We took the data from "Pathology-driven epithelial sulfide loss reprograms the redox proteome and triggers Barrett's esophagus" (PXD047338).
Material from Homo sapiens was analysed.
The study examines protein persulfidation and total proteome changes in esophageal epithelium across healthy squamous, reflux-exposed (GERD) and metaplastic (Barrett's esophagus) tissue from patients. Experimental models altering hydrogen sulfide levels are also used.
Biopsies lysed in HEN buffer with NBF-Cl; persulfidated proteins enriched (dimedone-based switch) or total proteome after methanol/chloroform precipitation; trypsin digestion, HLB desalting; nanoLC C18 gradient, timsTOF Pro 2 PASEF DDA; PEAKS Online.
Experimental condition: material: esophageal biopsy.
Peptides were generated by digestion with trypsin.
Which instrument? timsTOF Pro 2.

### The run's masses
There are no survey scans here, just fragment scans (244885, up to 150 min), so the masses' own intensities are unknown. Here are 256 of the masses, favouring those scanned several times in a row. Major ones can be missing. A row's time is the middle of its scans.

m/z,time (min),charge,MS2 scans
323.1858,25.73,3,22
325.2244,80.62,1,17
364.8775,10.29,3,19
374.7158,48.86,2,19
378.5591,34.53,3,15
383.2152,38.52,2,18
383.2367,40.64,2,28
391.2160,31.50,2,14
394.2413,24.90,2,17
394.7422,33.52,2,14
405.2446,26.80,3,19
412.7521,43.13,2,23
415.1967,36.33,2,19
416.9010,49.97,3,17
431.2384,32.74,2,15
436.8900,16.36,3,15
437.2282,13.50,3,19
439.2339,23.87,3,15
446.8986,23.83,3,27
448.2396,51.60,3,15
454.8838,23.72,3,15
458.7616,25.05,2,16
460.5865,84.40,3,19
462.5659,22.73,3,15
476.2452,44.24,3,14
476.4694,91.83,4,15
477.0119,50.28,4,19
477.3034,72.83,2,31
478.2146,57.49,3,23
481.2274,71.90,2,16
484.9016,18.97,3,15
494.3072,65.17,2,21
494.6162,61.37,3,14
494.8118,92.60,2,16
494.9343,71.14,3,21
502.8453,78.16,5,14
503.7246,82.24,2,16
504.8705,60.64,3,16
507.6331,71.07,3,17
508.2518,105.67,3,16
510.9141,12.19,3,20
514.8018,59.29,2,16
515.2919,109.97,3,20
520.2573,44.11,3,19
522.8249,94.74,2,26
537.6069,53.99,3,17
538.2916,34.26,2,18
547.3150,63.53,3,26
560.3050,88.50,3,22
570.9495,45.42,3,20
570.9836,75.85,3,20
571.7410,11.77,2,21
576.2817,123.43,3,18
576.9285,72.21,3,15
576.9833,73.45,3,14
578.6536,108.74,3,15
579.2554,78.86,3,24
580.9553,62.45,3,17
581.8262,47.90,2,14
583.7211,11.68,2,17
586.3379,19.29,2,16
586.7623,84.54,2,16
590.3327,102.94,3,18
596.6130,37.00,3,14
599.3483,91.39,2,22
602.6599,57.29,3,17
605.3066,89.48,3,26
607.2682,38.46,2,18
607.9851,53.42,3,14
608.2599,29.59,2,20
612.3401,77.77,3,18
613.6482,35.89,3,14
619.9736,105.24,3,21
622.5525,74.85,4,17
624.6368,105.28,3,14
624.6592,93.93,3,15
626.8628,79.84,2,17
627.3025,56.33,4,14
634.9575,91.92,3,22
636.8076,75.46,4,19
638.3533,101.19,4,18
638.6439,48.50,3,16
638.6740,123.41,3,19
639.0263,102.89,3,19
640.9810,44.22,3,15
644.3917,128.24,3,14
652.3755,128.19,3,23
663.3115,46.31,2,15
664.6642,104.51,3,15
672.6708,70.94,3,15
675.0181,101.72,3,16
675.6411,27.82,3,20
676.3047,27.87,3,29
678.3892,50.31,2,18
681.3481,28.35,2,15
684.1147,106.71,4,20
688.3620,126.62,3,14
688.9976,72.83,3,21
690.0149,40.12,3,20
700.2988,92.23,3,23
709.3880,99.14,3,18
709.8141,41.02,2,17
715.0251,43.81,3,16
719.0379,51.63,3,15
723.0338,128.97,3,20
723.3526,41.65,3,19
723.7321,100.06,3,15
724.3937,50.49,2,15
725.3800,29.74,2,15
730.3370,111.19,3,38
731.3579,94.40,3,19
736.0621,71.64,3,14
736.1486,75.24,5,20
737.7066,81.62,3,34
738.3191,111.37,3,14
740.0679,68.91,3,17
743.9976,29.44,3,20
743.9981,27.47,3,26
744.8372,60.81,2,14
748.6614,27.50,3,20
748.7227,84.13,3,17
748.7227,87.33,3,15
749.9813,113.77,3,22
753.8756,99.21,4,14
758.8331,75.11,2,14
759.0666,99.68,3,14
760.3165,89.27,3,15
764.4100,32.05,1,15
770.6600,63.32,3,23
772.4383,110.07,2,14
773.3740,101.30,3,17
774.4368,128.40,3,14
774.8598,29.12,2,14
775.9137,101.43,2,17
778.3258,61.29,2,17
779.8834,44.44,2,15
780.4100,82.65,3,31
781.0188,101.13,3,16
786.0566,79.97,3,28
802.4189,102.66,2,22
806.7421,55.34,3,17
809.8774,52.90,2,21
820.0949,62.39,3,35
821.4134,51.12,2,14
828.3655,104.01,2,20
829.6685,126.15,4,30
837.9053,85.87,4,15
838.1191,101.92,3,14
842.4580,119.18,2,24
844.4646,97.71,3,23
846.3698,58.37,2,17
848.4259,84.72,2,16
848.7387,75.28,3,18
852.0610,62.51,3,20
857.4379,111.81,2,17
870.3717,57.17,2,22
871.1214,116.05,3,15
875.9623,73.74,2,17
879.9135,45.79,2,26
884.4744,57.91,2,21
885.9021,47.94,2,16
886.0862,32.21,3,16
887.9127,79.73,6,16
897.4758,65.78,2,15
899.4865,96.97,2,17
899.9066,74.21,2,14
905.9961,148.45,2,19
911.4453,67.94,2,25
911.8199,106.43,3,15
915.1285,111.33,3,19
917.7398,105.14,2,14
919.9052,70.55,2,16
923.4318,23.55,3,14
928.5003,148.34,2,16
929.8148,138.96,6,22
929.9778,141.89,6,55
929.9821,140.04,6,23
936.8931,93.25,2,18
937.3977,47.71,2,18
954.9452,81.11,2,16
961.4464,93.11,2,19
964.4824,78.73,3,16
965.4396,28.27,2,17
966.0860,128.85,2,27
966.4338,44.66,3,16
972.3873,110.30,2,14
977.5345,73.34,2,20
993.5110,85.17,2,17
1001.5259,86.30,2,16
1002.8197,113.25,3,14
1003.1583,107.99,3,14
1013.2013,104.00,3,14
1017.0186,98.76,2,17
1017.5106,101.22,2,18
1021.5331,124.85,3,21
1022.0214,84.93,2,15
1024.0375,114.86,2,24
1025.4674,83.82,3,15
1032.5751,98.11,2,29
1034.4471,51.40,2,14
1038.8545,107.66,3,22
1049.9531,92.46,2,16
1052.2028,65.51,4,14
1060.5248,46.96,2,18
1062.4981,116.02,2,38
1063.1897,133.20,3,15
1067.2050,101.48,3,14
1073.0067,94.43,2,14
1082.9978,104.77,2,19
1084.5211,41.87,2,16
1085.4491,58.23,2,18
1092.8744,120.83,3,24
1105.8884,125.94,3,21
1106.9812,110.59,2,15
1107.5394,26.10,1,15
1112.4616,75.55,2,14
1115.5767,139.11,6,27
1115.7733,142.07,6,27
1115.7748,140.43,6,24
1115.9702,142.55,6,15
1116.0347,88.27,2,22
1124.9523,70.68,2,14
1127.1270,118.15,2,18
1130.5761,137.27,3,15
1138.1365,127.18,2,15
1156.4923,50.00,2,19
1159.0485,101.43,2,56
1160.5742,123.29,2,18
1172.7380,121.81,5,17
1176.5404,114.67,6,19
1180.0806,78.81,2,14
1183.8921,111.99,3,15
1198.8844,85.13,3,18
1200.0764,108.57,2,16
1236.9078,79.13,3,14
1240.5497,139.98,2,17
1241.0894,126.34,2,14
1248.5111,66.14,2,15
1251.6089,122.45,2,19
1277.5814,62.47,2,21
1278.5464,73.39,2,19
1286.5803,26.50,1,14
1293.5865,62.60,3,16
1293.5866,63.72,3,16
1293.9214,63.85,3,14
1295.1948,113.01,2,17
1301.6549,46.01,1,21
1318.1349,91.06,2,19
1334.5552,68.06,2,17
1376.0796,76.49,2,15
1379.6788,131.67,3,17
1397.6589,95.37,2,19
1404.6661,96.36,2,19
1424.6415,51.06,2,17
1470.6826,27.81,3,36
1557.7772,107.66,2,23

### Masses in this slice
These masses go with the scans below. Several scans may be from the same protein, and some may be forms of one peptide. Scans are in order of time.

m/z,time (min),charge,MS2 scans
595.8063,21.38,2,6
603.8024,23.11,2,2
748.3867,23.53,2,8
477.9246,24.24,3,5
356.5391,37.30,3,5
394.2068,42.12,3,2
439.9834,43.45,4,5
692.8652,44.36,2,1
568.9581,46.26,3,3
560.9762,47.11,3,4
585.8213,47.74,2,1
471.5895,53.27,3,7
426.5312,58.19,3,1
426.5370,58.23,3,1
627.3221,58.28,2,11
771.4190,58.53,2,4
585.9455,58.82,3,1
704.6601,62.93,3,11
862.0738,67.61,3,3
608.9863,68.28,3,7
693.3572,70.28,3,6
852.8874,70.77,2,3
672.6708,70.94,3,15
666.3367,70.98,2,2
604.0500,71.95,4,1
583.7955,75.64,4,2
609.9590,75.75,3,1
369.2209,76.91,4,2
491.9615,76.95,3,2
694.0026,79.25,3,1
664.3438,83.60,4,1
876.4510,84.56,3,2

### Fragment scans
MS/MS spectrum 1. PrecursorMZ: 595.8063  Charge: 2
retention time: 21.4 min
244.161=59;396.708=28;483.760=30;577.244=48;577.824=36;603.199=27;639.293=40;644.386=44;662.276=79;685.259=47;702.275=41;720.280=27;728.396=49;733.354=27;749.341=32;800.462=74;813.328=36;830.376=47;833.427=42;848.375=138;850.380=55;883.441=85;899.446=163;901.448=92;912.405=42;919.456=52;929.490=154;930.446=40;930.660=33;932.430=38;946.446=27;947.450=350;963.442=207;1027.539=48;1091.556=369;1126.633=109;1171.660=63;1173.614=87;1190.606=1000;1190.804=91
What each peak is: 244.161 (y2) | 963.442 (y9) | 1091.556 (y10) | 662.276 (b6) | 848.375 (b8) | 947.450 (b9) | 899.446 (y9-CH4SO) | 1027.539 (y10-CH4SO) | 830.376 (b8-H2O) | 883.441 (b9-CH4SO) | 919.456 (a9) | 1190.606 (precursor)
Hits:
- VKGDM(ox)DVSVPK - 0.99
From: Neuroblast differentiation-associated protein AHNAK (AHNAK, Q09666)

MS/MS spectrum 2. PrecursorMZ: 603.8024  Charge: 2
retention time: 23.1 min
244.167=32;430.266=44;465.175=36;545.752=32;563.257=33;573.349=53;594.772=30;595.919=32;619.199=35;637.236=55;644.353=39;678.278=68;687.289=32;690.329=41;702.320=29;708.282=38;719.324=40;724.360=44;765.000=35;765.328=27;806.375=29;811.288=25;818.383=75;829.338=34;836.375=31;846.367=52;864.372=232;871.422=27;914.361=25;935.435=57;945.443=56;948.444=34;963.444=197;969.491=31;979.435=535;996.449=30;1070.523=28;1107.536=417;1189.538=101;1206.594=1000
Compared with scan 1, the neutral mass is about 15.99 Da heavier. The peaks in common include scan 1's y2. Moved by the same mass: that scan's b6 to 678.278, b8 to 864.372, b9 to 963.444, y9 to 979.435, y10 to 1107.536.
What each peak is: 244.167 (y2) | 430.266 (y4) | 644.353 (y6) | 979.435 (y9) | 1107.536 (y10) | 563.257 (b5) | 678.278 (b6) | 864.372 (b8) | 963.444 (b9) | 545.752 (y10-NH3²⁺) | 846.367 (b8-H2O) | 945.443 (b9-H2O)
Hits:
- VKGDM(diox)DVSVPK - 0.90
From: Neuroblast differentiation-associated protein AHNAK (AHNAK, Q09666)

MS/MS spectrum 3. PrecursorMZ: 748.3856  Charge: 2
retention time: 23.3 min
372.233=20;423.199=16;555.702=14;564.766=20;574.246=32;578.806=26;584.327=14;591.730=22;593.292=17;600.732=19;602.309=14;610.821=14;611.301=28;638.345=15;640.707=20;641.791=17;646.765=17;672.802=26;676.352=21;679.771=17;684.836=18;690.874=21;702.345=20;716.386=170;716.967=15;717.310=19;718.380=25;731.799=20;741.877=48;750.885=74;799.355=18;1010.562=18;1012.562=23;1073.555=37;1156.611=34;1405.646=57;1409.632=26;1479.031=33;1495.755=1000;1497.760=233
What each peak is: 1073.555 (y9) | 423.199 (b3) | 611.301 (b10²⁺) | 1156.611 (y10-CH4SO) | 602.309 (b10-H2O²⁺) | 716.386 (precursor-CH4SO²⁺) | 1495.755 (precursor)
Hits:
- FKM(ox)PEM(ox)SIKPQK - 0.60
From: Neuroblast differentiation-associated protein AHNAK (AHNAK, Q09666), if the peptide is right

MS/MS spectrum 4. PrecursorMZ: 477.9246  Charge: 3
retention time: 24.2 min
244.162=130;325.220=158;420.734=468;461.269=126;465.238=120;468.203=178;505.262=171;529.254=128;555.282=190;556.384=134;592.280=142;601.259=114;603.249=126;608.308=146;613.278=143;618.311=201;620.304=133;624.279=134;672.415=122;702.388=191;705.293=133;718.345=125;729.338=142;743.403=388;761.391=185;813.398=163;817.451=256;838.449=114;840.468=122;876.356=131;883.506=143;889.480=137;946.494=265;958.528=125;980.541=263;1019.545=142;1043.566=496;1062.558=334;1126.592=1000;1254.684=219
What each peak is: 244.162 (y2) | 556.384 (y5) | 817.451 (y7) | 946.494 (y8) | 1043.566 (y9) | 465.238 (y8-NH3²⁺) | 1254.684 (y11-CH4SO) | 325.220 (b3-CH4SO)
Hits:
- LKM(ox)PEM(ox)NIKAPK - 0.90
From: Neuroblast differentiation-associated protein AHNAK (AHNAK, Q09666)

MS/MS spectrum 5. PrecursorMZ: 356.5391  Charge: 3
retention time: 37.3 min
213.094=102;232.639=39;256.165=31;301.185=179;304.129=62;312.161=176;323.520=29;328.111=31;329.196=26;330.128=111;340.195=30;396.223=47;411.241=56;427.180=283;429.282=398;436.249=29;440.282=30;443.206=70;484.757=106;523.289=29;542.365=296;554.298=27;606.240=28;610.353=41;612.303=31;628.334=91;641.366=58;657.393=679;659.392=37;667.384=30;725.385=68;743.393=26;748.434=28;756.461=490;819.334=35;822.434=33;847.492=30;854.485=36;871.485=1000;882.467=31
What each peak is: 301.185 (y3) | 429.282 (y4) | 542.365 (y5) | 657.393 (y6) | 329.196 (y6²⁺) | 756.461 (y7) | 871.485 (y8) | 436.249 (y8²⁺) | 323.520 (y9³⁺) | 312.161 (b3) | 330.128 (int. DVD) | 427.180 (int. PDVD)
Hits:
- VPDVDIKGPK - 0.99
From: Neuroblast differentiation-associated protein AHNAK (AHNAK, Q09666)

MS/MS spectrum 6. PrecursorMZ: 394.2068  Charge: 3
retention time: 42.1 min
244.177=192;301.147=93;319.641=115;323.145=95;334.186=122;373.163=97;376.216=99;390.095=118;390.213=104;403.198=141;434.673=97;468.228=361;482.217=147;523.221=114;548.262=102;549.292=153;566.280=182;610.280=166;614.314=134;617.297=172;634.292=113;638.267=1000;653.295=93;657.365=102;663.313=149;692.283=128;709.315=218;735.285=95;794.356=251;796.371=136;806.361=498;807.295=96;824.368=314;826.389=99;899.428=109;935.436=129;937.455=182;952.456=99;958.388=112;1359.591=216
What each peak is: -
Hits: not identified

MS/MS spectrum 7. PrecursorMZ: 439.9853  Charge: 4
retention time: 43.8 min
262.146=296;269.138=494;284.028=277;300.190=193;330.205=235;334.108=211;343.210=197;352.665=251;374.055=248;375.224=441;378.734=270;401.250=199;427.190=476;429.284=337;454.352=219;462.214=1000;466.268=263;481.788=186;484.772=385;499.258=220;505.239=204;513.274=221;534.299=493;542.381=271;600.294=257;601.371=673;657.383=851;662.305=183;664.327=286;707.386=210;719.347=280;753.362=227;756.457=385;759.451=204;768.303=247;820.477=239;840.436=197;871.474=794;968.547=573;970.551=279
Against scan 5, the neutral mass is about 689.32 Da heavier. The peaks in common include scan 5's y4, y6, y7 and y8.
What each peak is: 429.284 (y4) | 657.383 (y6) | 756.457 (y7) | 378.734 (y7²⁺) | 871.474 (y8) | 968.547 (y9) | 484.772 (y9²⁺) | 534.299 (y10²⁺)
Hits:
- VEGEM(ox)KVPDVDIKGPK - 0.90
From: Neuroblast differentiation-associated protein AHNAK (AHNAK, Q09666)

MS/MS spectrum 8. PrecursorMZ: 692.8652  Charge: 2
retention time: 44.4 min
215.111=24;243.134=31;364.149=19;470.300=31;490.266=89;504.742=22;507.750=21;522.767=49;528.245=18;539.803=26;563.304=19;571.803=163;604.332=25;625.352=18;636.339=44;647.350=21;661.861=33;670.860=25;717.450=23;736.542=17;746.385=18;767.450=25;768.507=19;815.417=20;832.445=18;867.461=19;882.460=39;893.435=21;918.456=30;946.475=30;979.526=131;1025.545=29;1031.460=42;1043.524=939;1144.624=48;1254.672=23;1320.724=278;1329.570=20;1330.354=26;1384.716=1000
What each peak is: 946.475 (y8) | 1043.524 (y9) | 571.803 (y10²⁺) | 243.134 (b2) | 767.450 (y7-CH4SO) | 979.526 (y9-CH4SO) | 539.803 (y10-CH4SO²⁺)
Hits:
- LEVPDM(ox)NIRGPK - 0.90
From: Neuroblast differentiation-associated protein AHNAK (AHNAK, Q09666)

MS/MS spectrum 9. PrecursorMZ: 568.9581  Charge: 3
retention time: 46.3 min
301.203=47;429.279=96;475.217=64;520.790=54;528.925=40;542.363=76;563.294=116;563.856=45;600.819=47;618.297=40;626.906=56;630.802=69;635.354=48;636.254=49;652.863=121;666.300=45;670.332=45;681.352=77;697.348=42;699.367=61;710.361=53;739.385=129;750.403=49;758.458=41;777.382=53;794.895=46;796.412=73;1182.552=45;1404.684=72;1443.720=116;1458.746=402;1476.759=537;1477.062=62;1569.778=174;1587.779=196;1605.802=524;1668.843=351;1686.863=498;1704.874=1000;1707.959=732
What each peak is: 429.279 (y4) | 542.363 (y5) | 652.863 (y12²⁺) | 710.361 (y13²⁺) | 1476.759 (y14) | 1605.802 (y15) | 699.367 (b7) | 796.412 (b8) | 475.217 (b9²⁺) | 1404.684 (b13) | 1458.746 (y14-H2O) | 1587.779 (y15-H2O) | 794.895 (y15-NH3²⁺) | 681.352 (b7-H2O) | 1443.720 (b14-H2O) | 563.294 (precursor-NH3³⁺) | 1704.874 (precursor)
Hits:
- VEGDLKGPEVDIKGPK and an aluminium ion in place of three protons (+23.958 Da), position not fixed by the fragments - 0.45
- VEGDLKGPEVDLKGPK + an aluminium ion in place of three protons (+23.958 Da) (site open) - 0.45
From: Neuroblast differentiation-associated protein AHNAK (AHNAK, Q09666)

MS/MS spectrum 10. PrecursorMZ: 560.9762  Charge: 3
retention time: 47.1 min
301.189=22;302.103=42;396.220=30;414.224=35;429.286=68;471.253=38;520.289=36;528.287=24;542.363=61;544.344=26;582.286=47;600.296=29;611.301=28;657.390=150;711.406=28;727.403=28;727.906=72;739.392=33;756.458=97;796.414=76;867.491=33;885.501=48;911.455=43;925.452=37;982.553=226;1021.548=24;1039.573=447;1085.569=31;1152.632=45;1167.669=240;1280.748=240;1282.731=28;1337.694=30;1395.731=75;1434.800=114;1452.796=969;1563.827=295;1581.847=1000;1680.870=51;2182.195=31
What each peak is: 301.189 (y3) | 429.286 (y4) | 542.363 (y5) | 657.390 (y6) | 756.458 (y7) | 885.501 (y8) | 982.553 (y9) | 1039.573 (y10) | 520.289 (y10²⁺) | 1167.669 (y11) | 1280.748 (y12) | 1452.796 (y14) | 1581.847 (y15) | 796.414 (b8) | 925.452 (b9) | 867.491 (y8-H2O) | 1434.800 (y14-H2O) | 1563.827 (y15-H2O)
Hits:
- VEGDLKGPEVDIKGPK - 0.50
- VEGDLKGPEVDLKGPK - 0.50
From: Neuroblast differentiation-associated protein AHNAK (AHNAK, Q09666)

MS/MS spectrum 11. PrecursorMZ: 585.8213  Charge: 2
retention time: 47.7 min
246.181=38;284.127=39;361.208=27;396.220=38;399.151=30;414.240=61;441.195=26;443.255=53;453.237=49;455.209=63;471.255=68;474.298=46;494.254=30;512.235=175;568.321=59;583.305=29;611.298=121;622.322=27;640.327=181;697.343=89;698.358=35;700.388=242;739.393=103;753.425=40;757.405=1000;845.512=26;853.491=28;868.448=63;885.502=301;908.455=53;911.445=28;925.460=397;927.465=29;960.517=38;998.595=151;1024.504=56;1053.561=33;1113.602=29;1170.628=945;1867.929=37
What each peak is: 246.181 (y2) | 361.208 (y3) | 474.298 (y4) | 700.388 (y6) | 757.405 (y7) | 885.502 (y8) | 443.255 (y8²⁺) | 998.595 (y9) | 1113.602 (y10) | 414.240 (b4) | 471.255 (b5) | 697.343 (b7) | 925.460 (b9) | 739.393 (y7-H2O) | 396.220 (b4-H2O) | 1170.628 (precursor)
Hits:
- GDLKGPEIDVK - 0.99
From: Neuroblast differentiation-associated protein AHNAK (AHNAK, Q09666)

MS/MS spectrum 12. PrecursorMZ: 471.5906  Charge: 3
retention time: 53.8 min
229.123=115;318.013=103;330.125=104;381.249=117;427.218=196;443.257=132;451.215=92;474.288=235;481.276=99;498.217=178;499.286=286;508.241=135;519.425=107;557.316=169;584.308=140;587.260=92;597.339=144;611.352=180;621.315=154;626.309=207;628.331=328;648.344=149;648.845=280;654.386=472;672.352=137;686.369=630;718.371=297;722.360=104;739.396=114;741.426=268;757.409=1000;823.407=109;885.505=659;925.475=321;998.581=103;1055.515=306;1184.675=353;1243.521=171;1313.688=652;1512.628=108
What each peak is: 474.288 (y4) | 686.369 (y6) | 757.409 (y7) | 885.505 (y8) | 443.257 (y8²⁺) | 998.581 (y9) | 1184.675 (y11) | 1313.688 (y12) | 739.396 (y7-H2O) | 584.308 (y11-NH3²⁺) | 648.344 (y12-H2O²⁺) | 648.845 (y12-NH3²⁺)
Hits:
- VEGEIKAPDVDIK - 0.98
From: Neuroblast differentiation-associated protein AHNAK (AHNAK, Q09666)

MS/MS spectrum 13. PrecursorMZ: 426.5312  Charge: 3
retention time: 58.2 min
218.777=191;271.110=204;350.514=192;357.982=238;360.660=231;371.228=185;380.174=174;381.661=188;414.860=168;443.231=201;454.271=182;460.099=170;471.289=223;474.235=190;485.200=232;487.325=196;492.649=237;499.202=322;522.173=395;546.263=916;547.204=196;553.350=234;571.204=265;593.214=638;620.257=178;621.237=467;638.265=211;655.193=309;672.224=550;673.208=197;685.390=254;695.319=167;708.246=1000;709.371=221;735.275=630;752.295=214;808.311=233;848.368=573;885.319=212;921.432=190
What each peak is: -
Hits: unassigned

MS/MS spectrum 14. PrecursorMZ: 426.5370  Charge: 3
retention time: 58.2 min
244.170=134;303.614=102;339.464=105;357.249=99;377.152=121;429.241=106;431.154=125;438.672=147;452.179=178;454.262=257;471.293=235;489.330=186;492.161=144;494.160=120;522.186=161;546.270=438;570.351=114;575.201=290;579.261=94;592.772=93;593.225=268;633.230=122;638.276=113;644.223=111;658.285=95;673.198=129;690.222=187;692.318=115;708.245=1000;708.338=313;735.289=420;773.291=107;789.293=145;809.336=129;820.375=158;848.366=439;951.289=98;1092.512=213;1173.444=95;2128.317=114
What each peak is: 244.170 (y2) | 357.249 (y3) | 471.293 (y4) | 570.351 (y5) | 546.270 (y10²⁺) | 593.225 (b6) | 708.245 (b7) | 454.262 (y4-NH3) | 575.201 (b6-H2O) | 690.222 (b7-H2O) | 789.293 (b8-H2O)
Hits:
- GEGPEVDVNLPK with an aluminium ion in place of three protons (+23.958 Da); the site is not settled - 0.90
From: Neuroblast differentiation-associated protein AHNAK (AHNAK, Q09666)

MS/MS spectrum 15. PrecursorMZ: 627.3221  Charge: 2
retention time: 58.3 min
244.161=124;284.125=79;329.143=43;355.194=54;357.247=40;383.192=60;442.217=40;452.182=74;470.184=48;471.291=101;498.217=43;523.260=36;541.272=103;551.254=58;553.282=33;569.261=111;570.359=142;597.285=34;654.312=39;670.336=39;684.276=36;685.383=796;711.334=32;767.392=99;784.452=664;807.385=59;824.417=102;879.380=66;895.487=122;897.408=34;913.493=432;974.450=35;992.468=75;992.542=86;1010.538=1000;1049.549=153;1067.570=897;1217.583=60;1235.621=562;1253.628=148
Against scan 14, the neutral mass is about 23.96 Da lighter. Recurring here: scan 14's y3, y4 and y5. Moved by the same mass: that scan's b6 to 569.261, b7 to 684.276.
What each peak is: 244.161 (y2) | 357.247 (y3) | 471.291 (y4) | 570.359 (y5) | 685.383 (y6) | 784.452 (y7) | 913.493 (y8) | 1010.538 (y9) | 1067.570 (y10) | 470.184 (b5) | 569.261 (b6) | 684.276 (b7) | 895.487 (y8-H2O) | 992.542 (y9-H2O) | 1049.549 (y10-H2O) | 452.182 (b5-H2O) | 551.254 (b6-H2O) | 879.380 (b9-H2O) | 992.468 (b10-H2O) | 1253.628 (precursor) | 329.143 (int. DVN) | 383.192 (int. GPEV)
Hits:
- GEGPEVDVNLPK - 0.99
From: Neuroblast differentiation-associated protein AHNAK (AHNAK, Q09666)

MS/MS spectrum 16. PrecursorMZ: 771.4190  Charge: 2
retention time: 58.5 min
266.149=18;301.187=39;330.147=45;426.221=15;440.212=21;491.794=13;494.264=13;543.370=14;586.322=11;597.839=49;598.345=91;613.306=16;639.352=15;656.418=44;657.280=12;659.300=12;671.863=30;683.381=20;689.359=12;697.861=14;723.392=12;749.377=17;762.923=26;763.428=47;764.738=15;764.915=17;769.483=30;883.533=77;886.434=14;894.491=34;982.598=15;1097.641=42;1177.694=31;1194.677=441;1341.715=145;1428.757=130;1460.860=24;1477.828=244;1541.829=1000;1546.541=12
What each peak is: 301.187 (y3) | 656.418 (y6) | 769.483 (y7) | 883.533 (y8) | 982.598 (y9) | 1097.641 (y10) | 1194.677 (y11) | 597.839 (y11²⁺) | 1341.715 (y12) | 1428.757 (y13) | 659.300 (b6) | 886.434 (b8) | 330.147 (b3-H2O) | 689.359 (b13-H2O²⁺) | 762.923 (precursor-NH3²⁺) | 1541.829 (precursor) | 763.428 (precursor-NH3²⁺ 13C)
Hits:
- ISM(ox)PDVNLNLKGPK - 0.99
From: Neuroblast differentiation-associated protein AHNAK (AHNAK, Q09666)

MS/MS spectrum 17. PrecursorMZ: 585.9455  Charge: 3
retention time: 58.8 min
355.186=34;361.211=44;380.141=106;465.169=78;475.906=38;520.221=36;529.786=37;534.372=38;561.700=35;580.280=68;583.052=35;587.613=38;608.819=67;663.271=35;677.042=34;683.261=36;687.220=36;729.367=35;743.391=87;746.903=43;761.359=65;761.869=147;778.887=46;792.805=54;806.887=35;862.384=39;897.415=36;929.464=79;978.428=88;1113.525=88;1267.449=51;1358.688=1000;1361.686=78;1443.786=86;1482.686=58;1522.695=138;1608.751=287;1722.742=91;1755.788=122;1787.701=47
What each peak is: 361.211 (y3) | 743.391 (y7) | 929.464 (y9) | 1358.688 (y13) | 761.359 (y14²⁺) | 1608.751 (y15) | 580.280 (precursor-NH3³⁺)
Hits:
- FSM(diox)PGFKGEGPEVDVK - 0.40
From: Neuroblast differentiation-associated protein AHNAK (AHNAK, Q09666), if the peptide is right

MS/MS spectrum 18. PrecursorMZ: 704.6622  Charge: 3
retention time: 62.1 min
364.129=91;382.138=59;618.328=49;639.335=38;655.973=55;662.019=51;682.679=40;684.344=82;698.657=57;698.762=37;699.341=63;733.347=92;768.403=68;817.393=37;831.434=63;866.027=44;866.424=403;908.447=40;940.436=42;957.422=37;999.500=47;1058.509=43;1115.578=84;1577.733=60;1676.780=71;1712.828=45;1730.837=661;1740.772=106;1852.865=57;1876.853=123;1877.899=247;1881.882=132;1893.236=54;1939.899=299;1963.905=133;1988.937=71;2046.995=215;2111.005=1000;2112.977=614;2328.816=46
What each peak is: 618.328 (y5) | 733.347 (y6) | 1058.509 (y9) | 817.393 (y15²⁺) | 1730.837 (y16) | 1877.899 (y17) | 382.138 (b3) | 1712.828 (y16-H2O) | 364.129 (b3-H2O) | 698.657 (precursor-H2O³⁺)
Hits:
- FSM(ox)PGFKGEGPEVDM(ox)NLPK - 0.90
From: Neuroblast differentiation-associated protein AHNAK (AHNAK, Q09666)

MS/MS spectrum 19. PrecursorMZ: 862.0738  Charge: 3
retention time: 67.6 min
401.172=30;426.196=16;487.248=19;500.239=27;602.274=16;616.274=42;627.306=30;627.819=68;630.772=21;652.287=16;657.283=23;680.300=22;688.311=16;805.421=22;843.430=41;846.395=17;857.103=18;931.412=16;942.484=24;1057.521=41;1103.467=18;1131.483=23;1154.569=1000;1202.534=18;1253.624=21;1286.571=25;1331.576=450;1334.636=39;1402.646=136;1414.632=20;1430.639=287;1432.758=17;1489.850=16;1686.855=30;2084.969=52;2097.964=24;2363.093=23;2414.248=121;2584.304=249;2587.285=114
What each peak is: 487.248 (y5) | 843.430 (y8) | 942.484 (y9) | 1057.521 (y10) | 1154.569 (y11) | 1253.624 (y12) | 2084.969 (y20) | 401.172 (b4) | 500.239 (b5) | 1131.483 (b11) | 1202.534 (b12) | 1331.576 (b13) | 1430.639 (b14) | 2097.964 (b20) | 657.283 (b13-H2O²⁺) | 1402.646 (a14) | 426.196 (int. PDVN)
Hits:
- ADVDVSGPKM(ox)DAEVPDVNIEGPDAK - 0.90
From: Neuroblast differentiation-associated protein AHNAK (AHNAK, Q09666)

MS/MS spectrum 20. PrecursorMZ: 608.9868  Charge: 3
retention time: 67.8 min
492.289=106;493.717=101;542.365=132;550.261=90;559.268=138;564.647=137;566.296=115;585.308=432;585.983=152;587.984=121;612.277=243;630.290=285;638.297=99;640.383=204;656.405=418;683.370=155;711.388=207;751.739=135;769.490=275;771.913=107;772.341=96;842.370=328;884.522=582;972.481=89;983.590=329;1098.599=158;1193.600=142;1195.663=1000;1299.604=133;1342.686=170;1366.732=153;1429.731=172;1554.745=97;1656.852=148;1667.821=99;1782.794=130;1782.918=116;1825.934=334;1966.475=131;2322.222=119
What each peak is: 542.365 (y5) | 656.405 (y6) | 769.490 (y7) | 884.522 (y8) | 983.590 (y9) | 492.289 (y9²⁺) | 1098.599 (y10) | 1195.663 (y11) | 1342.686 (y12) | 1429.731 (y13) | 771.913 (y14²⁺) | 1656.852 (y15) | 585.308 (y16³⁺) | 630.290 (b6) | 842.370 (b8) | 612.277 (b6-H2O)
Hits:
- APNISM(ox)PDVDLNLKGPK - 0.99
From: Neuroblast differentiation-associated protein AHNAK (AHNAK, Q09666)

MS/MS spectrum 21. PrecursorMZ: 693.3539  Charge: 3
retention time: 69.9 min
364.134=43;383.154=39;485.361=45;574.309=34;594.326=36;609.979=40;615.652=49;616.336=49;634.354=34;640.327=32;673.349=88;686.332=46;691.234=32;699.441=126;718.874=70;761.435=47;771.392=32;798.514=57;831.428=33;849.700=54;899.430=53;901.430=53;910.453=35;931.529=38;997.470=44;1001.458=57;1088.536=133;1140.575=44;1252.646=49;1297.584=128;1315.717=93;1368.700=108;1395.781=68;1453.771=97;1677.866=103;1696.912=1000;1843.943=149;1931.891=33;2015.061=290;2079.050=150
What each peak is: 699.441 (y6) | 798.514 (y7) | 634.354 (y12²⁺) | 1395.781 (y13) | 1696.912 (y16) | 1843.943 (y17) | 364.134 (b3-H2O)
Hits:
- FSM(ox)PGFKGEGPEVDVKLPK - 0.90
From: Neuroblast differentiation-associated protein AHNAK (AHNAK, Q09666)

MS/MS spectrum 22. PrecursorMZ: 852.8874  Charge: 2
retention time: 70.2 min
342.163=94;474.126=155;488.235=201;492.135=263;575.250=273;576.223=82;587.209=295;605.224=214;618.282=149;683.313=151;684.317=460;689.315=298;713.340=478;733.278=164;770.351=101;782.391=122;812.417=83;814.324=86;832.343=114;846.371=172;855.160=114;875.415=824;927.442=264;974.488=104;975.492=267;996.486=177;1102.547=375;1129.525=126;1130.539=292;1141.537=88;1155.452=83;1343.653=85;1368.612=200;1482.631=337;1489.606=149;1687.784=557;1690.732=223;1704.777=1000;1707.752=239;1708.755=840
What each peak is: -
Hits: no reliable match

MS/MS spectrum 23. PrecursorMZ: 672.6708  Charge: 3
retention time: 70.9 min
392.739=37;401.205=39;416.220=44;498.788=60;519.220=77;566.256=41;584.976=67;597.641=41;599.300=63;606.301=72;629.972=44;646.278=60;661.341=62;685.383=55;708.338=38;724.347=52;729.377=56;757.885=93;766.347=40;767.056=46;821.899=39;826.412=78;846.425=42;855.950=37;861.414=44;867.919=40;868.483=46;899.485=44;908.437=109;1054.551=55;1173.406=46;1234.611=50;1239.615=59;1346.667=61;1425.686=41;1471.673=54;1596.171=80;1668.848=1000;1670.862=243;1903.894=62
What each peak is: 685.383 (y6) | 392.739 (y7²⁺) | 899.485 (y8) | 1239.615 (y12) | 757.885 (y14²⁺) | 1668.848 (y16) | 908.437 (y17²⁺) | 826.412 (y16-NH3²⁺)
Hits:
- ISM(ox)PGFKGEGPDVDVNLPK - 0.90
From: Neuroblast differentiation-associated protein AHNAK (AHNAK, Q09666)

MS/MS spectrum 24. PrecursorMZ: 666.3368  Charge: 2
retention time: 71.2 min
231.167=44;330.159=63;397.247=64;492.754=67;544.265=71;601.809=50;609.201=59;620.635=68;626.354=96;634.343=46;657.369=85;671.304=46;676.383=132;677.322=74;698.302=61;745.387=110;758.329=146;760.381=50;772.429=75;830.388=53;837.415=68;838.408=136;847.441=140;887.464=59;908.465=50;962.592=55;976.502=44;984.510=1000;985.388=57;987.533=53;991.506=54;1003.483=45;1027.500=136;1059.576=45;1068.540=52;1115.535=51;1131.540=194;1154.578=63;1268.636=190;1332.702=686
What each peak is: 397.247 (y3) | 772.429 (y6) | 887.464 (y7) | 984.510 (y8) | 492.754 (y8²⁺) | 1131.540 (y9) | 1154.578 (y10-CH4SO) | 758.329 (b7-CH4SO)
Hits:
- ISM(ox)PDFDLHLK - 0.90
From: Neuroblast differentiation-associated protein AHNAK (AHNAK, Q09666)

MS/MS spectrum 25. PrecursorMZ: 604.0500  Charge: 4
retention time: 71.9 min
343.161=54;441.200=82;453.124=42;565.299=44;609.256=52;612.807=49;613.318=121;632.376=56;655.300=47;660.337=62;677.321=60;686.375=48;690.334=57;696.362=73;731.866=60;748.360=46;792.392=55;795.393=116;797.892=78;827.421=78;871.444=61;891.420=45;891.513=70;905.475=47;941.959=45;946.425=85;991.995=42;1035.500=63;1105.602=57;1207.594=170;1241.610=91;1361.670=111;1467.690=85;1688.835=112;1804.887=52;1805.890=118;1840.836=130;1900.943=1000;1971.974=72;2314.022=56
What each peak is: 632.376 (y5) | 612.807 (y10²⁺) | 1361.670 (y11) | 795.393 (y13²⁺) | 1688.835 (y14) | 1900.943 (y16) | 1971.974 (y17) | 891.420 (b16²⁺) | 891.513 (y7-CH4SO) | 1207.594 (y10-NH3) | 941.959 (y16-H2O²⁺) | 1035.500 (b10-NH3) | 343.161 (int. DIN) | 677.321 (int. PDVEVH)
Hits:
- VDINAPDVEVHGPDWHLKM(ox)PK - 0.90
From: Neuroblast differentiation-associated protein AHNAK (AHNAK, Q09666)

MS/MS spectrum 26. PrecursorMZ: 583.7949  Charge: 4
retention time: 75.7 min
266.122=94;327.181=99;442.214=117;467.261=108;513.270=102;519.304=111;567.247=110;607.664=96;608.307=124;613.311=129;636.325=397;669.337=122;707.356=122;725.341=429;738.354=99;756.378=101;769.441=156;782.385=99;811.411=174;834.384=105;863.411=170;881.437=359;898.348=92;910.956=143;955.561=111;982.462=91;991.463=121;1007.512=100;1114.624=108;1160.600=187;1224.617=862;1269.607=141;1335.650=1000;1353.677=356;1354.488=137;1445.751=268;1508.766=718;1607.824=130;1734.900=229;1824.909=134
What each peak is: 519.304 (y4) | 769.441 (y6) | 1224.617 (y10) | 1508.766 (y13) | 1607.824 (y14) | 513.270 (b5) | 725.341 (b7) | 881.437 (b9) | 1335.650 (y11-NH3) | 863.411 (b9-H2O)
Hits:
- VDINAPDVGVQGPDWHLKM(ox)PK - 0.90
From: Neuroblast differentiation-associated protein AHNAK (AHNAK, Q09666)

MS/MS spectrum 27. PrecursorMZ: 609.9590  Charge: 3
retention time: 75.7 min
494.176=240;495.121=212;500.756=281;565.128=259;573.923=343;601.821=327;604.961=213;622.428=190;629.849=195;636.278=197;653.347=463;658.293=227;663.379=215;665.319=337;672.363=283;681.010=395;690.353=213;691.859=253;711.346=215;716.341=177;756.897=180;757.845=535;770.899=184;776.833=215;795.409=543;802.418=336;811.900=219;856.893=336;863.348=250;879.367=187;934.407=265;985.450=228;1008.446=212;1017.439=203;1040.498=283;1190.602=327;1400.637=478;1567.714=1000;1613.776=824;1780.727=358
What each peak is: 795.409 (y6) | 665.319 (y11²⁺) | 1400.637 (y12) | 757.845 (y13²⁺) | 1613.776 (y14)
Hits:
- VDVNAPDVQAPDWHLK and an aluminium ion in place of three protons (+23.958 Da), position not fixed by the fragments - 0.40
From: Neuroblast differentiation-associated protein AHNAK (AHNAK, Q09666), if the peptide is right

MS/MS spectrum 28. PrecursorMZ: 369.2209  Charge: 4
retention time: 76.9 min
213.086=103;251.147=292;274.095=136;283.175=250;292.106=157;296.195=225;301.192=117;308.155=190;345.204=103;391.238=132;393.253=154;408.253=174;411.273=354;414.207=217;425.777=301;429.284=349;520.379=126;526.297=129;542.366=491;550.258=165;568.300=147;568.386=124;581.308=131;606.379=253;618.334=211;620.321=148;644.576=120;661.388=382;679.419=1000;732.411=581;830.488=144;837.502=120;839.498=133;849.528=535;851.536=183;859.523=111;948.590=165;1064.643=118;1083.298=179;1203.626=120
What each peak is: 301.192 (y3) | 429.284 (y4) | 542.366 (y5) | 679.419 (y6) | 849.528 (y8) | 948.590 (y9) | 526.297 (b5) | 283.175 (y3-H2O) | 411.273 (y4-H2O) | 296.195 (b3-H2O) | 393.253 (b4-H2O)
Hits:
- ISIPDVGLHLKGPK - 0.90
From: Neuroblast differentiation-associated protein AHNAK (AHNAK, Q09666)

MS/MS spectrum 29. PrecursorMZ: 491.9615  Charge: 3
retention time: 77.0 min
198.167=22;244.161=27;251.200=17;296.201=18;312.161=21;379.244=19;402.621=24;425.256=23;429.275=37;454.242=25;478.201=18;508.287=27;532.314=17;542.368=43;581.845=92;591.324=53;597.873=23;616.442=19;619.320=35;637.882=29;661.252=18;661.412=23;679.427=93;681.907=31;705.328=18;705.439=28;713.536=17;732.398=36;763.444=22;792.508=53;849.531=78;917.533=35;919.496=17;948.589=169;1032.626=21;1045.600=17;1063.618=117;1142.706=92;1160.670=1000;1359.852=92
Same neutral mass as scan 28, at another charge and at about the same time. The peaks in common include that scan's y4, y5, y6, y8 and y9.
What each peak is: 244.161 (y2) | 429.275 (y4) | 542.368 (y5) | 679.427 (y6) | 792.508 (y7) | 849.531 (y8) | 948.589 (y9) | 1063.618 (y10) | 532.314 (y10²⁺) | 1160.670 (y11) | 425.256 (y12³⁺) | 1045.600 (b10) | 296.201 (b3-H2O) | 379.244 (int. HLK) | 619.320 (int. PDVGLH)
Hits:
- ISIPDVGLHLKGPK - 0.99
From: Neuroblast differentiation-associated protein AHNAK (AHNAK, Q09666)

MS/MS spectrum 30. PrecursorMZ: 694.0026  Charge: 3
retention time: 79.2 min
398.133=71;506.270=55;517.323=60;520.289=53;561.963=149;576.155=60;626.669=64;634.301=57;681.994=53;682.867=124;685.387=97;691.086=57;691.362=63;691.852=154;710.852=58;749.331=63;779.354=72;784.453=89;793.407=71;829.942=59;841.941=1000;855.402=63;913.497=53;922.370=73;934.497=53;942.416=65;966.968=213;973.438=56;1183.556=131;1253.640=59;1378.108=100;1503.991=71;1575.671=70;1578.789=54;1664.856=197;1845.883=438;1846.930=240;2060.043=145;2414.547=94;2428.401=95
Compared with scan 15, this peptide measures about 826.36 Da heavier. The peaks in common include scan 15's y6, y7 and y8.
What each peak is: 685.387 (y6) | 784.453 (y7) | 913.497 (y8) | 1253.640 (y12) | 691.362 (y13²⁺) | 793.407 (y15²⁺) | 841.941 (y16²⁺) | 1845.883 (y17) | 966.968 (y18²⁺) | 398.133 (b3) | 682.867 (y13-NH3²⁺) | 1664.856 (y16-H2O)
Hits:
- FSM(diox)PGFKGEGPEVDVNLPK - 0.90
From: Neuroblast differentiation-associated protein AHNAK (AHNAK, Q09666)

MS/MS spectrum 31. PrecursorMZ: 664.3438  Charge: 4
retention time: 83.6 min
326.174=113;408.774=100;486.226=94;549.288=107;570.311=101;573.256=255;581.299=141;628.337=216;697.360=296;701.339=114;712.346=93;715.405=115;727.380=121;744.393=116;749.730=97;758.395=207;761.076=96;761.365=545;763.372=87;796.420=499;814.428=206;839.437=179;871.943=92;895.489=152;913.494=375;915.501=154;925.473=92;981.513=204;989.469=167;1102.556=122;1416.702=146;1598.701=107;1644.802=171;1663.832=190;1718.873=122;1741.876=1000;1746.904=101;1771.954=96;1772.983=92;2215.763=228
What each peak is: 549.288 (y4) | 761.365 (y6) | 989.469 (y8) | 1102.556 (y9) | 1416.702 (y12) | 758.395 (y13²⁺) | 1644.802 (y14) | 1741.876 (y15) | 581.299 (y15³⁺) | 628.337 (b6) | 814.428 (b8) | 913.494 (b9) | 570.311 (b11²⁺) | 697.360 (y6-CH4SO) | 925.473 (y8-CH4SO) | 486.226 (y8-H2O²⁺) | 796.420 (b8-H2O) | 895.489 (b9-H2O)
Hits:
- IKGDVDVSVPEVEGKLEVPDM(ox)NIR - 0.90
From: Neuroblast differentiation-associated protein AHNAK (AHNAK, Q09666)

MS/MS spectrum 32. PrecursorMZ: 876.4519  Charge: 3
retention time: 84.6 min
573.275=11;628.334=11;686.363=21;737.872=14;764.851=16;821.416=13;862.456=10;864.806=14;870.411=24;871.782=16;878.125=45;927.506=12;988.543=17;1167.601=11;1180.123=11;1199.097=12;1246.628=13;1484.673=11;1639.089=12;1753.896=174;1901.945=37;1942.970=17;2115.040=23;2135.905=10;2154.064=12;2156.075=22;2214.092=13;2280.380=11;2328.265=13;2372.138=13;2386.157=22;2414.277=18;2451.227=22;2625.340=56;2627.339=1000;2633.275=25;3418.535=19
What each peak is: 686.363 (y6) | 1246.628 (y11) | 737.872 (y13²⁺) | 2115.040 (y19) | 2214.092 (y20) | 2386.157 (y22) | 628.334 (b6) | 927.506 (b9) | 2154.064 (b20) | 2627.339 (precursor)
Hits:
- LKGDVDVSLPEVEGEM(ox)KVPDVDIK - 0.90
From: Neuroblast differentiation-associated protein AHNAK (AHNAK, Q09666)

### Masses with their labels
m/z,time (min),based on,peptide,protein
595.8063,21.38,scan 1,VKGDM(ox)DVSVPK,AHNAK
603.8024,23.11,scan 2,VKGDM(diox)DVSVPK,AHNAK
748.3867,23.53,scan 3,FKM(ox)PEM(ox)SIKPQK (uncertain),"AHNAK, if the peptide is right"
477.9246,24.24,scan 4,LKM(ox)PEM(ox)NIKAPK,AHNAK
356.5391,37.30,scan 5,VPDVDIKGPK,AHNAK
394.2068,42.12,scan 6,unknown,-
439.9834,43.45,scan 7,VEGEM(ox)KVPDVDIKGPK,AHNAK
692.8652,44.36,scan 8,LEVPDM(ox)NIRGPK,AHNAK
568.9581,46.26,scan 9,"VEGDLKGPEVDIKGPK and an aluminium ion in place of three protons (+23.958 Da), position not fixed by the fragments (I or L uncertain)",AHNAK
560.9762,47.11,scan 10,VEGDLKGPEVDIKGPK (I or L uncertain),AHNAK
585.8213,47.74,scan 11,GDLKGPEIDVK,AHNAK
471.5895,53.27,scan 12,VEGEIKAPDVDIK,AHNAK
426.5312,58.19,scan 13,unknown,-
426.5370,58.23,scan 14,GEGPEVDVNLPK with an aluminium ion in place of three protons (+23.958 Da); the site is not settled,AHNAK
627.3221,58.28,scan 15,GEGPEVDVNLPK,AHNAK
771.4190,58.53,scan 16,ISM(ox)PDVNLNLKGPK,AHNAK
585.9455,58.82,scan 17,FSM(diox)PGFKGEGPEVDVK (only a guess),"AHNAK, if the peptide is right"
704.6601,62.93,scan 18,FSM(ox)PGFKGEGPEVDM(ox)NLPK,AHNAK
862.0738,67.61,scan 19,ADVDVSGPKM(ox)DAEVPDVNIEGPDAK,AHNAK
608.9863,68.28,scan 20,APNISM(ox)PDVDLNLKGPK,AHNAK
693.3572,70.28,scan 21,FSM(ox)PGFKGEGPEVDVKLPK,AHNAK
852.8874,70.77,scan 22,unknown,-
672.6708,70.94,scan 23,ISM(ox)PGFKGEGPDVDVNLPK,AHNAK
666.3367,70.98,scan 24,ISM(ox)PDFDLHLK,AHNAK
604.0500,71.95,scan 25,VDINAPDVEVHGPDWHLKM(ox)PK,AHNAK
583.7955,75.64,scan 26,VDINAPDVGVQGPDWHLKM(ox)PK,AHNAK
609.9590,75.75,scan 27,"VDVNAPDVQAPDWHLK, carrying an aluminium ion in place of three protons (+23.958 Da) at an undetermined site (only a guess)","AHNAK, if the peptide is right"
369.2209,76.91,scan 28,ISIPDVGLHLKGPK,AHNAK
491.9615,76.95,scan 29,ISIPDVGLHLKGPK,AHNAK
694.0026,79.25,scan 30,FSM(diox)PGFKGEGPEVDVNLPK,AHNAK
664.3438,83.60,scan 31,IKGDVDVSVPEVEGKLEVPDM(ox)NIR,AHNAK
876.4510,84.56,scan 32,LKGDVDVSLPEVEGEM(ox)KVPDVDIK,AHNAK

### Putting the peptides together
- Scans 1, 2, 4, 5, 7, 8, 9, 10, 11, 12, 14, 15, 16, 18, 19, 20, 21, 23, 24, 25, 26, 28, 29, 30, 31 and 32: 22 peptides of Neuroblast differentiation-associated protein AHNAK (AHNAK, Q09666). These scans cover residues 1141-1152, 1337-1363, 1390-1433, 1451-1464, 1476-1488, 1492-1512, 1518-1536, 1606-1616, 1667-1677, 2184-2197, 2251-2269, 2450-2493, 2567-2589, 2604-2640 and 2774-2792 of its 5890 residues. Scans 3, 17 and 27 may belong here too.